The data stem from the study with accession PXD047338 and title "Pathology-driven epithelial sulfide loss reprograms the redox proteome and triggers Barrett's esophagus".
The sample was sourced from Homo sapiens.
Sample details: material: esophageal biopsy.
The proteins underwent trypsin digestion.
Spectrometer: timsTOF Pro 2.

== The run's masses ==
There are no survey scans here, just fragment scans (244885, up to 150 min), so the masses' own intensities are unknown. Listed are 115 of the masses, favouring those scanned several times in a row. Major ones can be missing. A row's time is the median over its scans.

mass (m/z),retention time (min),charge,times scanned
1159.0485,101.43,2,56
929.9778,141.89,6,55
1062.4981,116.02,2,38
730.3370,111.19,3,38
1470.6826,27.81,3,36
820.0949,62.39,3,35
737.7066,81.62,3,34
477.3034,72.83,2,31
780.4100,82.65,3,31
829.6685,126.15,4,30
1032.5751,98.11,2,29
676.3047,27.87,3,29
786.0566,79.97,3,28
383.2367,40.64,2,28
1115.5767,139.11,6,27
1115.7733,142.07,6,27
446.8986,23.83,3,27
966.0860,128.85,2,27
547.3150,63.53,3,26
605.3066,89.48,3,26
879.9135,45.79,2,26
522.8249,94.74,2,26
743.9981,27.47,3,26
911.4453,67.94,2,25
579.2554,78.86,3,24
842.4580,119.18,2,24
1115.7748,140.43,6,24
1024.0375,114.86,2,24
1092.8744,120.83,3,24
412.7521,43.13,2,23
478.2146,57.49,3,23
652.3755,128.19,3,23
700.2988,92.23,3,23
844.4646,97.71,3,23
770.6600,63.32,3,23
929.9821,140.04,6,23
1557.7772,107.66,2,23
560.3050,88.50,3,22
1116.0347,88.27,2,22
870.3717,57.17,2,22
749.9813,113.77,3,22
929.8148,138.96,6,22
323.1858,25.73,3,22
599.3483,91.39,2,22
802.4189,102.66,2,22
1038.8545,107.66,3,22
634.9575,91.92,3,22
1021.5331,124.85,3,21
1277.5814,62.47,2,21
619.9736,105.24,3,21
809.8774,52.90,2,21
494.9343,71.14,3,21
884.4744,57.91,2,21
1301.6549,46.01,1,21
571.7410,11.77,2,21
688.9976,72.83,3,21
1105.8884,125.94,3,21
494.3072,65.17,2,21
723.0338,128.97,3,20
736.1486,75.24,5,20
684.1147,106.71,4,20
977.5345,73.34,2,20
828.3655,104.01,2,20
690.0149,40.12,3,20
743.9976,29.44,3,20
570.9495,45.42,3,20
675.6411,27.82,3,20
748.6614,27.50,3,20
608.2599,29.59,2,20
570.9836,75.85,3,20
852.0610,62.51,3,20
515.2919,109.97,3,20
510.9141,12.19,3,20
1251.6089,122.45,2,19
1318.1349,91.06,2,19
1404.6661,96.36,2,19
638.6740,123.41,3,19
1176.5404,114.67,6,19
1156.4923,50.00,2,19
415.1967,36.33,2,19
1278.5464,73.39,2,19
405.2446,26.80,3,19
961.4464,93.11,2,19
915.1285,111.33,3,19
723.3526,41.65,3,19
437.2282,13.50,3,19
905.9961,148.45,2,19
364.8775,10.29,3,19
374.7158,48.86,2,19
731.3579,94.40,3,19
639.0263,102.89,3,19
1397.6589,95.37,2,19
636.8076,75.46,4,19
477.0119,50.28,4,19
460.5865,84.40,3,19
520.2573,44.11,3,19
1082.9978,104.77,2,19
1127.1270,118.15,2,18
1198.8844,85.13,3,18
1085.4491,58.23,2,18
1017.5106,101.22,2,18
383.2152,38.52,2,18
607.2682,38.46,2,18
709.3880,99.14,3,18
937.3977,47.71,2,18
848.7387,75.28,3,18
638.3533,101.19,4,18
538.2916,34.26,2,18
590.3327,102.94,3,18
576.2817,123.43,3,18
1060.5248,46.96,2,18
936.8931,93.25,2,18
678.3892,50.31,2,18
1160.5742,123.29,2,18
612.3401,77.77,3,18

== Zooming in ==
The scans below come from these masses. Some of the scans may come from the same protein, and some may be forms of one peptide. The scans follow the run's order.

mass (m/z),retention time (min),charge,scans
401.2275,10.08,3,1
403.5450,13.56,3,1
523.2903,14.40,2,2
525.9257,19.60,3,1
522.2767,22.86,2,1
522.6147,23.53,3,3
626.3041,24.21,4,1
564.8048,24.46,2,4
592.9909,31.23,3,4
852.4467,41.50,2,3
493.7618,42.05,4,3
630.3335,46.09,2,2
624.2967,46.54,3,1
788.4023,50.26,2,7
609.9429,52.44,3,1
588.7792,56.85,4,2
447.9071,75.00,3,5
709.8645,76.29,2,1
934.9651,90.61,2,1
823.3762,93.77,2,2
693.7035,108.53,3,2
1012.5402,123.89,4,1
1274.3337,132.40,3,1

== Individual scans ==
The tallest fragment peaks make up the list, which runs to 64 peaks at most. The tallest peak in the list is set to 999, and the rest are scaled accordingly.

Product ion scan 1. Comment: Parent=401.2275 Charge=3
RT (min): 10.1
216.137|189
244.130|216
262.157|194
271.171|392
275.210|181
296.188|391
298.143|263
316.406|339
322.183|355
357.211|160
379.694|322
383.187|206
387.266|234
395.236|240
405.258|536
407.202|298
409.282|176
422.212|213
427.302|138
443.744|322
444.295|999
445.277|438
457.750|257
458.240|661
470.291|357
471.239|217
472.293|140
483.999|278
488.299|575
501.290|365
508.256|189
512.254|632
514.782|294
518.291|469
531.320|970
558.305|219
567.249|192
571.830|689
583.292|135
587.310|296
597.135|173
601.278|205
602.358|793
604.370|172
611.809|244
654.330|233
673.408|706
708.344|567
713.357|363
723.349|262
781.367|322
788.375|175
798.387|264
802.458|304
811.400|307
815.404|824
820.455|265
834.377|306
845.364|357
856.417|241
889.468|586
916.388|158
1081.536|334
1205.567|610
Proposed sequence: RRSEAASGVLR, probability 0.99
Fragment matches: y2-NH3 = 271.171; b2-NH3 = 296.188; internal SGVL = 357.211; b7++ = 379.694; y3 = 387.266; y4 = 444.295; b9++ = 457.750; b4-NH3 = 512.254; y10-NH3++ = 514.782; y5 = 531.320; b5-NH3 = 583.292; y6 = 602.358; b6-NH3 = 654.330; y7 = 673.408; b8-NH3 = 798.387; b8 = 815.404; y9 = 889.468

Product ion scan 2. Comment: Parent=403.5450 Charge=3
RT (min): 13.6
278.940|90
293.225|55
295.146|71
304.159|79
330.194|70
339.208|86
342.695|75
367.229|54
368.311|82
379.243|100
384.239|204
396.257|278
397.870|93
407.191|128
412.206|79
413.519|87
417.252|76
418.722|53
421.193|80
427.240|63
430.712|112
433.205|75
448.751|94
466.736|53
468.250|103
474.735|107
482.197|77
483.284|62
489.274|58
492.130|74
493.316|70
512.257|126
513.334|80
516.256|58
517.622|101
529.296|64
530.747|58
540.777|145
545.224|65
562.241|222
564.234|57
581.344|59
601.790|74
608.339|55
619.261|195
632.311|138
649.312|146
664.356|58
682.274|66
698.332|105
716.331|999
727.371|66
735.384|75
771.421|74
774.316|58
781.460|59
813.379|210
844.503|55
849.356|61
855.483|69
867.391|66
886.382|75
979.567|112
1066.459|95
Proposed sequence: GKPLPPGEEER, probability 0.99
Fragment matches: y2 = 304.159; b4 = 396.257; precursor-NH3+++ = 397.870; y7++ = 407.191; y3 = 433.205; b5 = 493.316; y9++ = 512.257; y4-NH3 = 545.224; y4 = 562.241; y5 = 619.261; y6 = 716.331; y7 = 813.379

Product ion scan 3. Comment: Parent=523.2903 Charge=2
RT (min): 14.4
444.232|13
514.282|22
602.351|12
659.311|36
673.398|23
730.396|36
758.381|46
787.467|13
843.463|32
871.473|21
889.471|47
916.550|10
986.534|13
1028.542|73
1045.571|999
Against scan 1, this peptide measures about 156.09 Da lighter. The peaks in common include that scan's y6, y7 and y9. Moved by the same mass: scan 1's b8 to 659.311 (b7 here).
Proposed sequence: RSEAASGVLR, probability 0.90
Fragment matches: precursor-H2O++ = 514.282; y6 = 602.351; b7 = 659.311; y7 = 673.398; b8 = 758.381; a9 = 843.463; b9 = 871.473; y9 = 889.471; precursor = 1045.571

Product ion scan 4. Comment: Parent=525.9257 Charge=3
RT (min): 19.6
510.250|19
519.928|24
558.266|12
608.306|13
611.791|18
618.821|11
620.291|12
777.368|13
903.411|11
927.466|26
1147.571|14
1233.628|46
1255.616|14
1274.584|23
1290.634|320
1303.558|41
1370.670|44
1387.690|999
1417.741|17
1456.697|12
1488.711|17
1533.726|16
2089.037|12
Proposed sequence: STPGSNSSRGEEIVR, probability 0.90
Fragment matches: precursor-H2O+++ = 519.928; y11-H2O++ = 608.306; y11 = 1233.628; y12 = 1290.634; y13-NH3 = 1370.670; y13 = 1387.690; y14 = 1488.711

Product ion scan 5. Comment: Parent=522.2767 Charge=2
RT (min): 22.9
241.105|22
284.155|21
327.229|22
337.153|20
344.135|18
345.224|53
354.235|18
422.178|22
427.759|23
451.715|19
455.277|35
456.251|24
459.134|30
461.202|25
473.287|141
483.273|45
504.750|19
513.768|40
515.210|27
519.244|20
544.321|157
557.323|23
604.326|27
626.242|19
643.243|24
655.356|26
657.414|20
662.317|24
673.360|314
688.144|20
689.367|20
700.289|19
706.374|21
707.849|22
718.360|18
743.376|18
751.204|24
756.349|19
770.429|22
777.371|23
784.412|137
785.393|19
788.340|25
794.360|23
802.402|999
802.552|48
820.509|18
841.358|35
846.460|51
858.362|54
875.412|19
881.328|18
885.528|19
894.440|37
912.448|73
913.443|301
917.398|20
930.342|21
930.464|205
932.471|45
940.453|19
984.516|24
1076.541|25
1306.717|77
Proposed sequence: LQEEAQGLR, probability 0.99
Fragment matches: y3 = 345.224; y4-NH3 = 456.251; y4 = 473.287; precursor-NH3++ = 513.768; y5 = 544.321; y6-H2O = 655.356; y6 = 673.360; b7 = 756.349; y7 = 802.402; y8-H2O = 912.448; y8-NH3 = 913.443; y8 = 930.464

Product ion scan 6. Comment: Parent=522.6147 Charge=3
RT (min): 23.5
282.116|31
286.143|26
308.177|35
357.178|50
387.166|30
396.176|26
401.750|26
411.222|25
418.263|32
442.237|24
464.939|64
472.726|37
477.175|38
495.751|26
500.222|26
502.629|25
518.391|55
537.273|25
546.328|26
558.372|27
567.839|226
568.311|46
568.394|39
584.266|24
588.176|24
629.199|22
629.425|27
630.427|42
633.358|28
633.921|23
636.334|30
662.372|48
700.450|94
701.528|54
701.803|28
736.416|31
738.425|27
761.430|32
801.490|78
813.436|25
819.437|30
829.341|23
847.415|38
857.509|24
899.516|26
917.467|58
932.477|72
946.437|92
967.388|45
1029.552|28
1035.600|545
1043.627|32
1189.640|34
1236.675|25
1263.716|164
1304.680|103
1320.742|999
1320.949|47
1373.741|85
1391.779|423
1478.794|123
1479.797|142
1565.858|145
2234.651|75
Proposed sequence: SSAGEVPKPRPPSTR, probability 0.40
Fragment matches: internal AGEV = 357.178; y4-H2O = 442.237; y10++ = 567.839; y9 = 1035.600; y11 = 1263.716; y12 = 1320.742; b14-H2O = 1373.741; y13 = 1391.779; y14 = 1478.794; y14 13C = 1479.797

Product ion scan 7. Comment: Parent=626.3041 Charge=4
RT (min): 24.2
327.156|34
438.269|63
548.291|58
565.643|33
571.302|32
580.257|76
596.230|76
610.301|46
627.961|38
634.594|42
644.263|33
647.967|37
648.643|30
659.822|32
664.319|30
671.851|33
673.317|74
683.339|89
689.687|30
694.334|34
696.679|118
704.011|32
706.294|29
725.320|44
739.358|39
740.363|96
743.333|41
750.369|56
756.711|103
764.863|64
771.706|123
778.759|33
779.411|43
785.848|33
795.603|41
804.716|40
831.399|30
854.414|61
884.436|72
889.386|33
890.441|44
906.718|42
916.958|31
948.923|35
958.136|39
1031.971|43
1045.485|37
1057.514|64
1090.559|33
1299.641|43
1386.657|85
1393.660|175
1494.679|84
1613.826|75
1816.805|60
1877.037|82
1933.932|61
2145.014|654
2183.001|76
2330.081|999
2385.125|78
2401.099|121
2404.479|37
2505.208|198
Proposed sequence: TANAGPPRPSSSGYKM[+15.9949]TTEDYKK, probability 0.90
Fragment matches: y3 = 438.269; precursor-CH4SO++++ = 610.301; y17+++ = 664.319; y18+++ = 696.679; y12-NH3++ = 725.320; y20+++ = 739.358; b21+++ = 743.333; y7 = 884.436; y19 = 2145.014; y21 = 2330.081

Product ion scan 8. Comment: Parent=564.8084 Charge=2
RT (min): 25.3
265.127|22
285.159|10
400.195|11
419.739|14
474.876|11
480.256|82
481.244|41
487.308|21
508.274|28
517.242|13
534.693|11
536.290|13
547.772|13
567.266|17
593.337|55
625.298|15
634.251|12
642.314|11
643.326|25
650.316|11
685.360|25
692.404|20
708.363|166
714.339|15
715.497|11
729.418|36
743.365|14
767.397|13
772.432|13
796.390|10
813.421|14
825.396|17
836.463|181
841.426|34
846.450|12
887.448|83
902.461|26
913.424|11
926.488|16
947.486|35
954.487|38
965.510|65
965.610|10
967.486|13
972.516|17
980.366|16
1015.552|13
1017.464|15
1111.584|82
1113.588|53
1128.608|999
Proposed sequence: RQDLEAQIR, probability 0.90
Fragment matches: b3 = 400.195; y4 = 487.308; b5-NH3 = 625.298; b5 = 642.314; y6 = 729.418; a7 = 813.421; b7 = 841.426; b8 = 954.487; y8 = 972.516; precursor = 1128.608

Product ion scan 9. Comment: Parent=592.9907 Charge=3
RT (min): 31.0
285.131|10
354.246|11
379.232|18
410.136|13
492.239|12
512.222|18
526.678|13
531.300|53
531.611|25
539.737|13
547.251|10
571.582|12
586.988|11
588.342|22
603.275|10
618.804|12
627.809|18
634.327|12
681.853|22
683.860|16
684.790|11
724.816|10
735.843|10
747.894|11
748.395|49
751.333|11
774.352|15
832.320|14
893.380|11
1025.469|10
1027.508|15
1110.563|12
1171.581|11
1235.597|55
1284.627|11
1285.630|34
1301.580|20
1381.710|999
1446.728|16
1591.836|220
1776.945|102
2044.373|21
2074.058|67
Proposed sequence: GKPLPPGEEERNNVLK, probability 0.60
Fragment matches: b4-NH3 = 379.232; precursor-H2O+++ = 586.988; y11-NH3++ = 634.327; y13++ = 747.894; y12 = 1381.710; y14 = 1591.836

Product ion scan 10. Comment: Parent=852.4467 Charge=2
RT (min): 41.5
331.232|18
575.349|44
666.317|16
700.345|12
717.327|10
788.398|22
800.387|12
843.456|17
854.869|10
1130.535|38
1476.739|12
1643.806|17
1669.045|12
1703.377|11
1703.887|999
Proposed sequence: KSTGPTQETQAPFIAK, probability 0.60
Fragment matches: y3 = 331.232; y5 = 575.349; y15++ = 788.398; precursor-H2O++ = 843.456; precursor = 1703.887

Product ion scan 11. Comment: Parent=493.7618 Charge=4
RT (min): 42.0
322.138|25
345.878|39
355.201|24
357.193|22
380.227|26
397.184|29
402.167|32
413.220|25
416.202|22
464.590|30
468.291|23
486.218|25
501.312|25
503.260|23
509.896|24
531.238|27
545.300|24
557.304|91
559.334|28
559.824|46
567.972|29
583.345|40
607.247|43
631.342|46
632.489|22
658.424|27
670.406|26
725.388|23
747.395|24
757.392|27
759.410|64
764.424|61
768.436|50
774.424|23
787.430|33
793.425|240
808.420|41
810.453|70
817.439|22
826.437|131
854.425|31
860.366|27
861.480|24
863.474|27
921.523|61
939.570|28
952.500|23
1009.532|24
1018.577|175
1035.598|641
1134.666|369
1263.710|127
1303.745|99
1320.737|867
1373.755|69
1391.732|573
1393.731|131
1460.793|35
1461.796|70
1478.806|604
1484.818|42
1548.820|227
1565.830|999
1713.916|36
Proposed sequence: ATSFSSAGEVPKPRPPSTR, probability 0.99
Fragment matches: internal SFS = 322.138; y9+++ = 345.878; y13+++ = 464.590; y5 = 557.304; y10-NH3++ = 559.334; y15-H2O++ = 774.424; y7-NH3 = 793.425; y7 = 810.453; y8-NH3 = 921.523; y9-NH3 = 1018.577; y9 = 1035.598; y10 = 1134.666; y11 = 1263.710; y12 = 1320.737; y13-H2O = 1373.755; y14-H2O = 1460.793; y14-NH3 = 1461.796; y14 = 1478.806; y15-NH3 = 1548.820; y15 = 1565.830

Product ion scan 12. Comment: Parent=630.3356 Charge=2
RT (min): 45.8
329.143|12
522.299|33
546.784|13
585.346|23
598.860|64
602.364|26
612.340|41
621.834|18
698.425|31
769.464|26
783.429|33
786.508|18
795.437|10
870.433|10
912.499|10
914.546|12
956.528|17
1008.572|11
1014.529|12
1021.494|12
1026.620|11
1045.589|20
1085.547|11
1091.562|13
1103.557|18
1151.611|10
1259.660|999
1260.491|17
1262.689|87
Proposed sequence: SEAGEALSALRR, probability 0.90
Fragment matches: y10++ = 522.299; y5-NH3 = 585.346; y5 = 602.364; precursor-NH3++ = 621.834; y6-NH3 = 698.425; y7-NH3 = 769.464; y7 = 786.508; b11 = 1085.547

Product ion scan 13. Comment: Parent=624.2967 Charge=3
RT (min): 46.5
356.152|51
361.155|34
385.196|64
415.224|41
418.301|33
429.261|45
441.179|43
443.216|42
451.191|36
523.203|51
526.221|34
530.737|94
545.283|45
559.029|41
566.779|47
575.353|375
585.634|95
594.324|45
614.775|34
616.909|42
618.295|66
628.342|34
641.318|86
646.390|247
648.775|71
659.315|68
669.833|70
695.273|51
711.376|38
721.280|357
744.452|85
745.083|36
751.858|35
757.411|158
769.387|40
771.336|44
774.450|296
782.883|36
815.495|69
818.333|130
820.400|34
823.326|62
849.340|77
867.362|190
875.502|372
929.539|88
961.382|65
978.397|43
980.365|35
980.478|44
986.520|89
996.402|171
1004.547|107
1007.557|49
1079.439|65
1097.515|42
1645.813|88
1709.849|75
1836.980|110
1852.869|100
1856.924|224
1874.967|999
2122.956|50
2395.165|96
Proposed sequence: KSTGS[+79.9663]PTQETQAPFIAK, probability 0.70; alternatively KS[+79.9663]TGSPTQETQAPFIAK, probability 0.10
Positional isomers that this scan does not fully resolve.
Fragment matches, taking the likeliest candidate: b7-H2O++ = 361.155; b8-H3PO4++ = 385.196; y5 = 575.353; precursor-H2O+++ = 618.295; b7-H3PO4 = 641.318; y6 = 646.390; b12++ = 648.775; b7-H2O = 721.280; b8-H3PO4 = 769.387; y7 = 774.450; b8-H2O = 849.340; b8 = 867.362; y8 = 875.502; b9-H2O = 978.397; y9-H2O = 986.520; b9 = 996.402; y9 = 1004.547; b10-H2O = 1079.439

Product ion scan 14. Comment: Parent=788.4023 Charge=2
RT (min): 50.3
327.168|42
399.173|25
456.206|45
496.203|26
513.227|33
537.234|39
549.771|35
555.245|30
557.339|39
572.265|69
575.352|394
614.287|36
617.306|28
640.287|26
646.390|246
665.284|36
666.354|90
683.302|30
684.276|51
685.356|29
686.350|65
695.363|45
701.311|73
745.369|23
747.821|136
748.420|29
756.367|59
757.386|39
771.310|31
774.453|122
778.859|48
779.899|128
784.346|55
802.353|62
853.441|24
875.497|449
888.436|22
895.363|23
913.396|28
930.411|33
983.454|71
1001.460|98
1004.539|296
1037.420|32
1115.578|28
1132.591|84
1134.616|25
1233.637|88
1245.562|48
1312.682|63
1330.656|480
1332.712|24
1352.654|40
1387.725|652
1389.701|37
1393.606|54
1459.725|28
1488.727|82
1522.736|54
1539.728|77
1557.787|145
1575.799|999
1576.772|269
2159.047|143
Proposed sequence: STGPTQETQAPFIAK, probability 0.99
Fragment matches: internal PTQE = 456.206; b6-NH3 = 555.245; b6 = 572.265; y5 = 575.352; y6 = 646.390; b7-H2O = 683.302; b7-NH3 = 684.276; y13-H2O++ = 685.356; b7 = 701.311; y7 = 774.453; precursor-NH3++ = 779.899; b8-H2O = 784.346; b8 = 802.353; y8 = 875.497; b9-NH3 = 913.396; b9 = 930.411; b10-H2O = 983.454; b10 = 1001.460; y9 = 1004.539; y10-NH3 = 1115.578; y10 = 1132.591; y11 = 1233.637; b12 = 1245.562; y12-H2O = 1312.682; y13 = 1387.725; precursor = 1575.799

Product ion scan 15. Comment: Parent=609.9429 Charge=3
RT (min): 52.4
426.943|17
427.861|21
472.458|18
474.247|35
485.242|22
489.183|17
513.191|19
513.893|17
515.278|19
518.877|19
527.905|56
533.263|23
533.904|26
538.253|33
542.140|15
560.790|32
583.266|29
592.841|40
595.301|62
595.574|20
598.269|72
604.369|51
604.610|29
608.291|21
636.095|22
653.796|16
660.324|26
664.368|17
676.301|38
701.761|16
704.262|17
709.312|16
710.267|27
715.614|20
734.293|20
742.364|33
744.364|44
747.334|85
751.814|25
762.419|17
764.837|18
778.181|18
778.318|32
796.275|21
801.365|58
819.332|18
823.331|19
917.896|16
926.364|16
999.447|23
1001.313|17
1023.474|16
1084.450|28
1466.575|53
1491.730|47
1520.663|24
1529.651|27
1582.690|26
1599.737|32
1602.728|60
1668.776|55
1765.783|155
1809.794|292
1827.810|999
Proposed sequence: DLAGEEAFRAPNTDAAR plus an aluminium ion in place of three protons (+23.958 Da), site not determined, probability 0.40
Fragment matches: y5 = 533.263; y15+++ = 533.904; y11++ = 595.301; b7 = 710.267; y7 = 744.364; y14++ = 764.837; b10 = 1084.450; b15 = 1582.690; y15 = 1599.737; precursor = 1827.810

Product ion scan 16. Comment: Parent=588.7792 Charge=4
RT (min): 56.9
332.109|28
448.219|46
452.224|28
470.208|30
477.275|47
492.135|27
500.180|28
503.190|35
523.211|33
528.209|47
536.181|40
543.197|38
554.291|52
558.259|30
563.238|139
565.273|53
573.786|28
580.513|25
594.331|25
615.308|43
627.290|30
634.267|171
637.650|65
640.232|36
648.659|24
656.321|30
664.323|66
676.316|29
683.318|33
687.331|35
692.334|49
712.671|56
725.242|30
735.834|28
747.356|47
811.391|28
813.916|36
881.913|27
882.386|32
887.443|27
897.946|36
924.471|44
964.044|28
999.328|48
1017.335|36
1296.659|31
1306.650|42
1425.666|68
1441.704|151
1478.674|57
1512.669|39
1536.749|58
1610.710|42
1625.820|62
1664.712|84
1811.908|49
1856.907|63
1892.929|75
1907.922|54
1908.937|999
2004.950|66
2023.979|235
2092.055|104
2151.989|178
Proposed sequence: AQEDPGEALHSALSDRDEAVNK, probability 0.90
Fragment matches: b5-H2O = 523.211; y10-NH3++ = 565.273; y10++ = 573.786; y17-NH3++ = 897.946; y13 = 1441.704; y14-H2O = 1536.749; y15 = 1625.820; y17 = 1811.908; y18 = 1908.937; y19 = 2023.979

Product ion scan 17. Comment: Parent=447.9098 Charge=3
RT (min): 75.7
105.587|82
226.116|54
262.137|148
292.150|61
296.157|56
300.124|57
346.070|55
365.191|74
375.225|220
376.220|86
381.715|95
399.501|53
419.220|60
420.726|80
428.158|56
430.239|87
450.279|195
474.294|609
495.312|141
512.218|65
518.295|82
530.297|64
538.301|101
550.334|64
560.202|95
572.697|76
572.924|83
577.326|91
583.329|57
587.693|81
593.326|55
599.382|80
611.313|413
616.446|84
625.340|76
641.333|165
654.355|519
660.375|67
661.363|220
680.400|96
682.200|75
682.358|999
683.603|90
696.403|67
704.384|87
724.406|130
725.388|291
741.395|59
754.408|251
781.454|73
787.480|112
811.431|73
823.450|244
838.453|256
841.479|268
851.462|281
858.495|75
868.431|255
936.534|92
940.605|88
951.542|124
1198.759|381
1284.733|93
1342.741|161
Proposed sequence: unknown

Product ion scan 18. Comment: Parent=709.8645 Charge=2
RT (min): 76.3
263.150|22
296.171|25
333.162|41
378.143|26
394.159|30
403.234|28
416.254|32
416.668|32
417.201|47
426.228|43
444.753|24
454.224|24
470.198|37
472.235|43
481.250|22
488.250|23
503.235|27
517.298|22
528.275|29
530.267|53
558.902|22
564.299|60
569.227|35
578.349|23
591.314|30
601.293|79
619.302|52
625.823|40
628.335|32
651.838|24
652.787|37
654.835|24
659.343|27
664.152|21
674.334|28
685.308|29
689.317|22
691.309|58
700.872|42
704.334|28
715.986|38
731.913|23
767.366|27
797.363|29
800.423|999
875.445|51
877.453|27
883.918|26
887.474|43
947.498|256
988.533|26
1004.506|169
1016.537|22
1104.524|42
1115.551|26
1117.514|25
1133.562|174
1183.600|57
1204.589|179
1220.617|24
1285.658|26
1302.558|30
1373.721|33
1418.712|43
Proposed sequence: TLAEGFPGLEAASR, probability 0.90
Fragment matches: b5-H2O = 454.224; b5 = 472.235; a6 = 591.314; b6-H2O = 601.293; b6 = 619.302; y6-H2O = 628.335; y13++ = 659.343; precursor-H2O++ = 700.872; y8 = 800.423; y9 = 947.498; y10 = 1004.506; y11-H2O = 1115.551; y11 = 1133.562; y12 = 1204.589; precursor = 1418.712

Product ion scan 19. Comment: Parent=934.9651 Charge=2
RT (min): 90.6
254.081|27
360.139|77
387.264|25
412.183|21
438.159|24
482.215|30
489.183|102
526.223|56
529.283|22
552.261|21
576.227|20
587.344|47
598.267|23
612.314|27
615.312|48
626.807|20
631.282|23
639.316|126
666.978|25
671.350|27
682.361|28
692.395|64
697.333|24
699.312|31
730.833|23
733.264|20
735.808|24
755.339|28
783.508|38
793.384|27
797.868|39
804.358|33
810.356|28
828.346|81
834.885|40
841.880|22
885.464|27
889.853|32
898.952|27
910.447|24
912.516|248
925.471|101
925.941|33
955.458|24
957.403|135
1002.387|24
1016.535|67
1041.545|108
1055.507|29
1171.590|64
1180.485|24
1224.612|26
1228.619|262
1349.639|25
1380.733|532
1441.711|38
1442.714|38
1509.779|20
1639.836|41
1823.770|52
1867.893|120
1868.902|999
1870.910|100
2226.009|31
Proposed sequence: TEEEPLEEPLDEALVR, probability 0.90
Fragment matches: b3 = 360.139; y3 = 387.264; b4 = 489.183; y5 = 587.344; y12-NH3++ = 682.361; b6 = 699.312; b7-H2O = 810.356; b7 = 828.346; y8 = 912.516; precursor-H2O++ = 925.941; b8 = 957.403; y9 = 1041.545; y12 = 1380.733; y13 = 1509.779; precursor = 1868.902

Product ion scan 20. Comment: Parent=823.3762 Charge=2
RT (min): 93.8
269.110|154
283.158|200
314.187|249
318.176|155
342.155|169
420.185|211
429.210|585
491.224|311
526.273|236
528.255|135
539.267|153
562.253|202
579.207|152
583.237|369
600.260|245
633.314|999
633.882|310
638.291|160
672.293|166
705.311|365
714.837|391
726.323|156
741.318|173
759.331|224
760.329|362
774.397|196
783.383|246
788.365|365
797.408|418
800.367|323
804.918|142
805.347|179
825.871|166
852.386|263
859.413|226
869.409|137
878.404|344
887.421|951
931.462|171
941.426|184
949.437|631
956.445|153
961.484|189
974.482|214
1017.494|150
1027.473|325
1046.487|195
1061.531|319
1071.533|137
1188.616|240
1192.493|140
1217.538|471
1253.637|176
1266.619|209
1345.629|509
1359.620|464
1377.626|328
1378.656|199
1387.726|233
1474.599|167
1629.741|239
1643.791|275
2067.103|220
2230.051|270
Proposed sequence: ATQQPFDVSAFNASY, probability 0.90
Fragment matches: y2 = 269.110; internal SAFN = 420.185; b4 = 429.210; y5-H2O = 583.237; y6 = 672.293; y7-H2O = 741.318; y7 = 759.331; b7 = 788.365; b8-H2O = 869.409; b8 = 887.421; b9-H2O = 956.445; b10-H2O = 1027.473; y11 = 1217.538; y12 = 1345.629; b13-H2O = 1359.620; b13 = 1377.626

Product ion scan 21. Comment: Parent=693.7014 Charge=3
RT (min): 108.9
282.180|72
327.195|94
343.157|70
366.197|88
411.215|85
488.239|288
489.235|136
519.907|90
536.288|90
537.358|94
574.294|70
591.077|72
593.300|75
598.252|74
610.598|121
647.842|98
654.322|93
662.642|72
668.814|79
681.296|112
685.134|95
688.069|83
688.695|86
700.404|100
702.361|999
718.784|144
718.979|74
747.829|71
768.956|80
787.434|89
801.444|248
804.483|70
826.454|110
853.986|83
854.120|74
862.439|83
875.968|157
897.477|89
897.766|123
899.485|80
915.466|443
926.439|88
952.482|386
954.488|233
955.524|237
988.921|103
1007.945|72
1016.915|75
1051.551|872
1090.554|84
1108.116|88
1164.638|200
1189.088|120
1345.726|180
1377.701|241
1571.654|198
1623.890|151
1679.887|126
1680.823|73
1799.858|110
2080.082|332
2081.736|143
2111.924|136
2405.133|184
Proposed sequence: GIDIHGVPYVINVTLPDEK, probability 0.99
Fragment matches: y4 = 488.239; b5 = 536.288; b6 = 593.300; y6 = 702.361; b15-H2O++ = 787.434; y7 = 801.444; y16++ = 897.477; y8 = 915.466; b9 = 952.482; b10 = 1051.551; b11 = 1164.638

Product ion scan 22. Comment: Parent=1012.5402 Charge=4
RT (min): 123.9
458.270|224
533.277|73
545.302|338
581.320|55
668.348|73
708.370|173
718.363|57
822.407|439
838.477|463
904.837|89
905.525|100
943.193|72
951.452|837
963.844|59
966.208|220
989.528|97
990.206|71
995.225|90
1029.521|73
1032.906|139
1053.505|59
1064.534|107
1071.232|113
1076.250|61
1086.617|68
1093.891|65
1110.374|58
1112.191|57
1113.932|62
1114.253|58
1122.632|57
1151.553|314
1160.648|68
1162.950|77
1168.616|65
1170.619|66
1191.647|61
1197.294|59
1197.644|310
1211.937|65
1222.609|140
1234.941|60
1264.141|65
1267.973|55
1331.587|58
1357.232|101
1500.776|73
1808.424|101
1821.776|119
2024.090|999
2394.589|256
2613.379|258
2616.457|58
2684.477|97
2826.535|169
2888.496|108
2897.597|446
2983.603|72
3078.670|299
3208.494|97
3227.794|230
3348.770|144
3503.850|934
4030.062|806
Proposed sequence: VKATAAPAGAPPQPQDLEFTKLPNGLVIASLENYSPVSR, probability 0.90
Fragment matches: y4 = 458.270; y5 = 545.302; y12++ = 668.348; y6 = 708.370; y7 = 822.407; b10 = 838.477; b27+++ = 904.837; y8 = 951.452; b29+++ = 966.208; b30+++ = 995.225; b31+++ = 1032.906; y9 = 1064.534; b33+++ = 1113.932; y10 = 1151.553; b13 = 1160.648; b35+++ = 1197.294; y11 = 1222.609; b16 = 1500.776; b26 = 2613.379; b30 = 2983.603; b31-H2O = 3078.670

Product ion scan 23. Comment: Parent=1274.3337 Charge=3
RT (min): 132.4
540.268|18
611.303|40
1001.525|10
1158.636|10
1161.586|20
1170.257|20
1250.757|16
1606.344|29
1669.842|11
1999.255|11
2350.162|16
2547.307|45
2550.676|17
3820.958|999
Proposed sequence: ATAAPAGAPPQPQDLEFTKLPN[+0.9840]GLVIASLENYSPVSR, probability 0.25; alternatively ATAAPAGAPPQPQDLEFTKLPNGLVIASLENYSPVSR picked at isotope +1, probability 0.20; alternatively ATAAPAGAPPQPQDLEFTKLPNGLVIASLEN[+0.9840]YSPVSR, probability 0.05
Fragment matches, taking the likeliest candidate: b7 = 540.268; b8 = 611.303; y31++ = 1669.842; precursor = 3820.958

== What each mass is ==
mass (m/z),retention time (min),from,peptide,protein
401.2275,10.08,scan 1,RRSEAASGVLR,ZNF185
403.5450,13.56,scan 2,GKPLPPGEEER,ZNF185
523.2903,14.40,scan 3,RSEAASGVLR,ZNF185
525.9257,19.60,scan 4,STPGSNSSRGEEIVR,a variant or close relative of ZNF185
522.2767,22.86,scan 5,LQEEAQGLR,PROM2
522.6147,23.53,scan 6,SSAGEVPKPRPPSTR (only a guess),"ZNF185, if the peptide is right"
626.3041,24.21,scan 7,TANAGPPRPSSSGYKM[+15.9949]TTEDYKK,ZNF185
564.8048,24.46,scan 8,RQDLEAQIR,BICDL2
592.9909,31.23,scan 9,GKPLPPGEEERNNVLK (uncertain),"ZNF185, if the peptide is right"
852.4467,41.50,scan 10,KSTGPTQETQAPFIAK (uncertain),"ZNF185, if the peptide is right"
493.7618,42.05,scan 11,ATSFSSAGEVPKPRPPSTR,ZNF185
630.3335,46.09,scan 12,SEAGEALSALRR,BICDL2
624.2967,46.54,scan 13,KSTGS[+79.9663]PTQETQAPFIAK (uncertain),"a variant or close relative of ZNF185, if the peptide is right"
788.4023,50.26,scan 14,STGPTQETQAPFIAK,ZNF185
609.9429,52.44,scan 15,DLAGEEAFRAPNTDAAR with an aluminium ion in place of three protons (+23.958 Da); the site is not settled (only a guess),"ZNF185, if the peptide is right"
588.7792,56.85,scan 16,AQEDPGEALHSALSDRDEAVNK,BICDL2
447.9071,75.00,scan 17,no label,-
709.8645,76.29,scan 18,TLAEGFPGLEAASR,PROM2
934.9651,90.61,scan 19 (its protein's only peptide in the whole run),TEEEPLEEPLDEALVR,UBA7 (rests on one peptide)
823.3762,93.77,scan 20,ATQQPFDVSAFNASY,UQCRC2
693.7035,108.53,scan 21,GIDIHGVPYVINVTLPDEK,DDX1
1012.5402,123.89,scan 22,VKATAAPAGAPPQPQDLEFTKLPNGLVIASLENYSPVSR,UQCRC2
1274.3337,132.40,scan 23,ATAAPAGAPPQPQDLEFTKLPN[+0.9840]GLVIASLENYSPVSR (only a guess),"UQCRC2, if the peptide is right"

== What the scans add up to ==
- Scans 1, 2, 3, 4, 7, 11 and 14: 7 peptides of Zinc finger protein 185 (ZNF185, O15231) or of its close relatives. Scans 6, 9, 10, 13 and 15 may belong here too.
- Scans 5 and 18: 2 peptides of Prominin-2 (PROM2, Q8N271). These scans cover residues 386-399 and 658-666 of its 834 residues.
- Scans 8, 12 and 16: 3 peptides of BICD family-like cargo adapter 2 (BICDL2, A1A5D9). These scans cover residues 213-221, 260-271 and 392-413 of its 508 residues.
- Scans 20 and 22: 2 peptides of Cytochrome b-c1 complex subunit 2, mitochondrial (UQCRC2, P22695). These scans cover residues 22-60 and 316-330 of its 453 residues. Scan 23 may belong here too.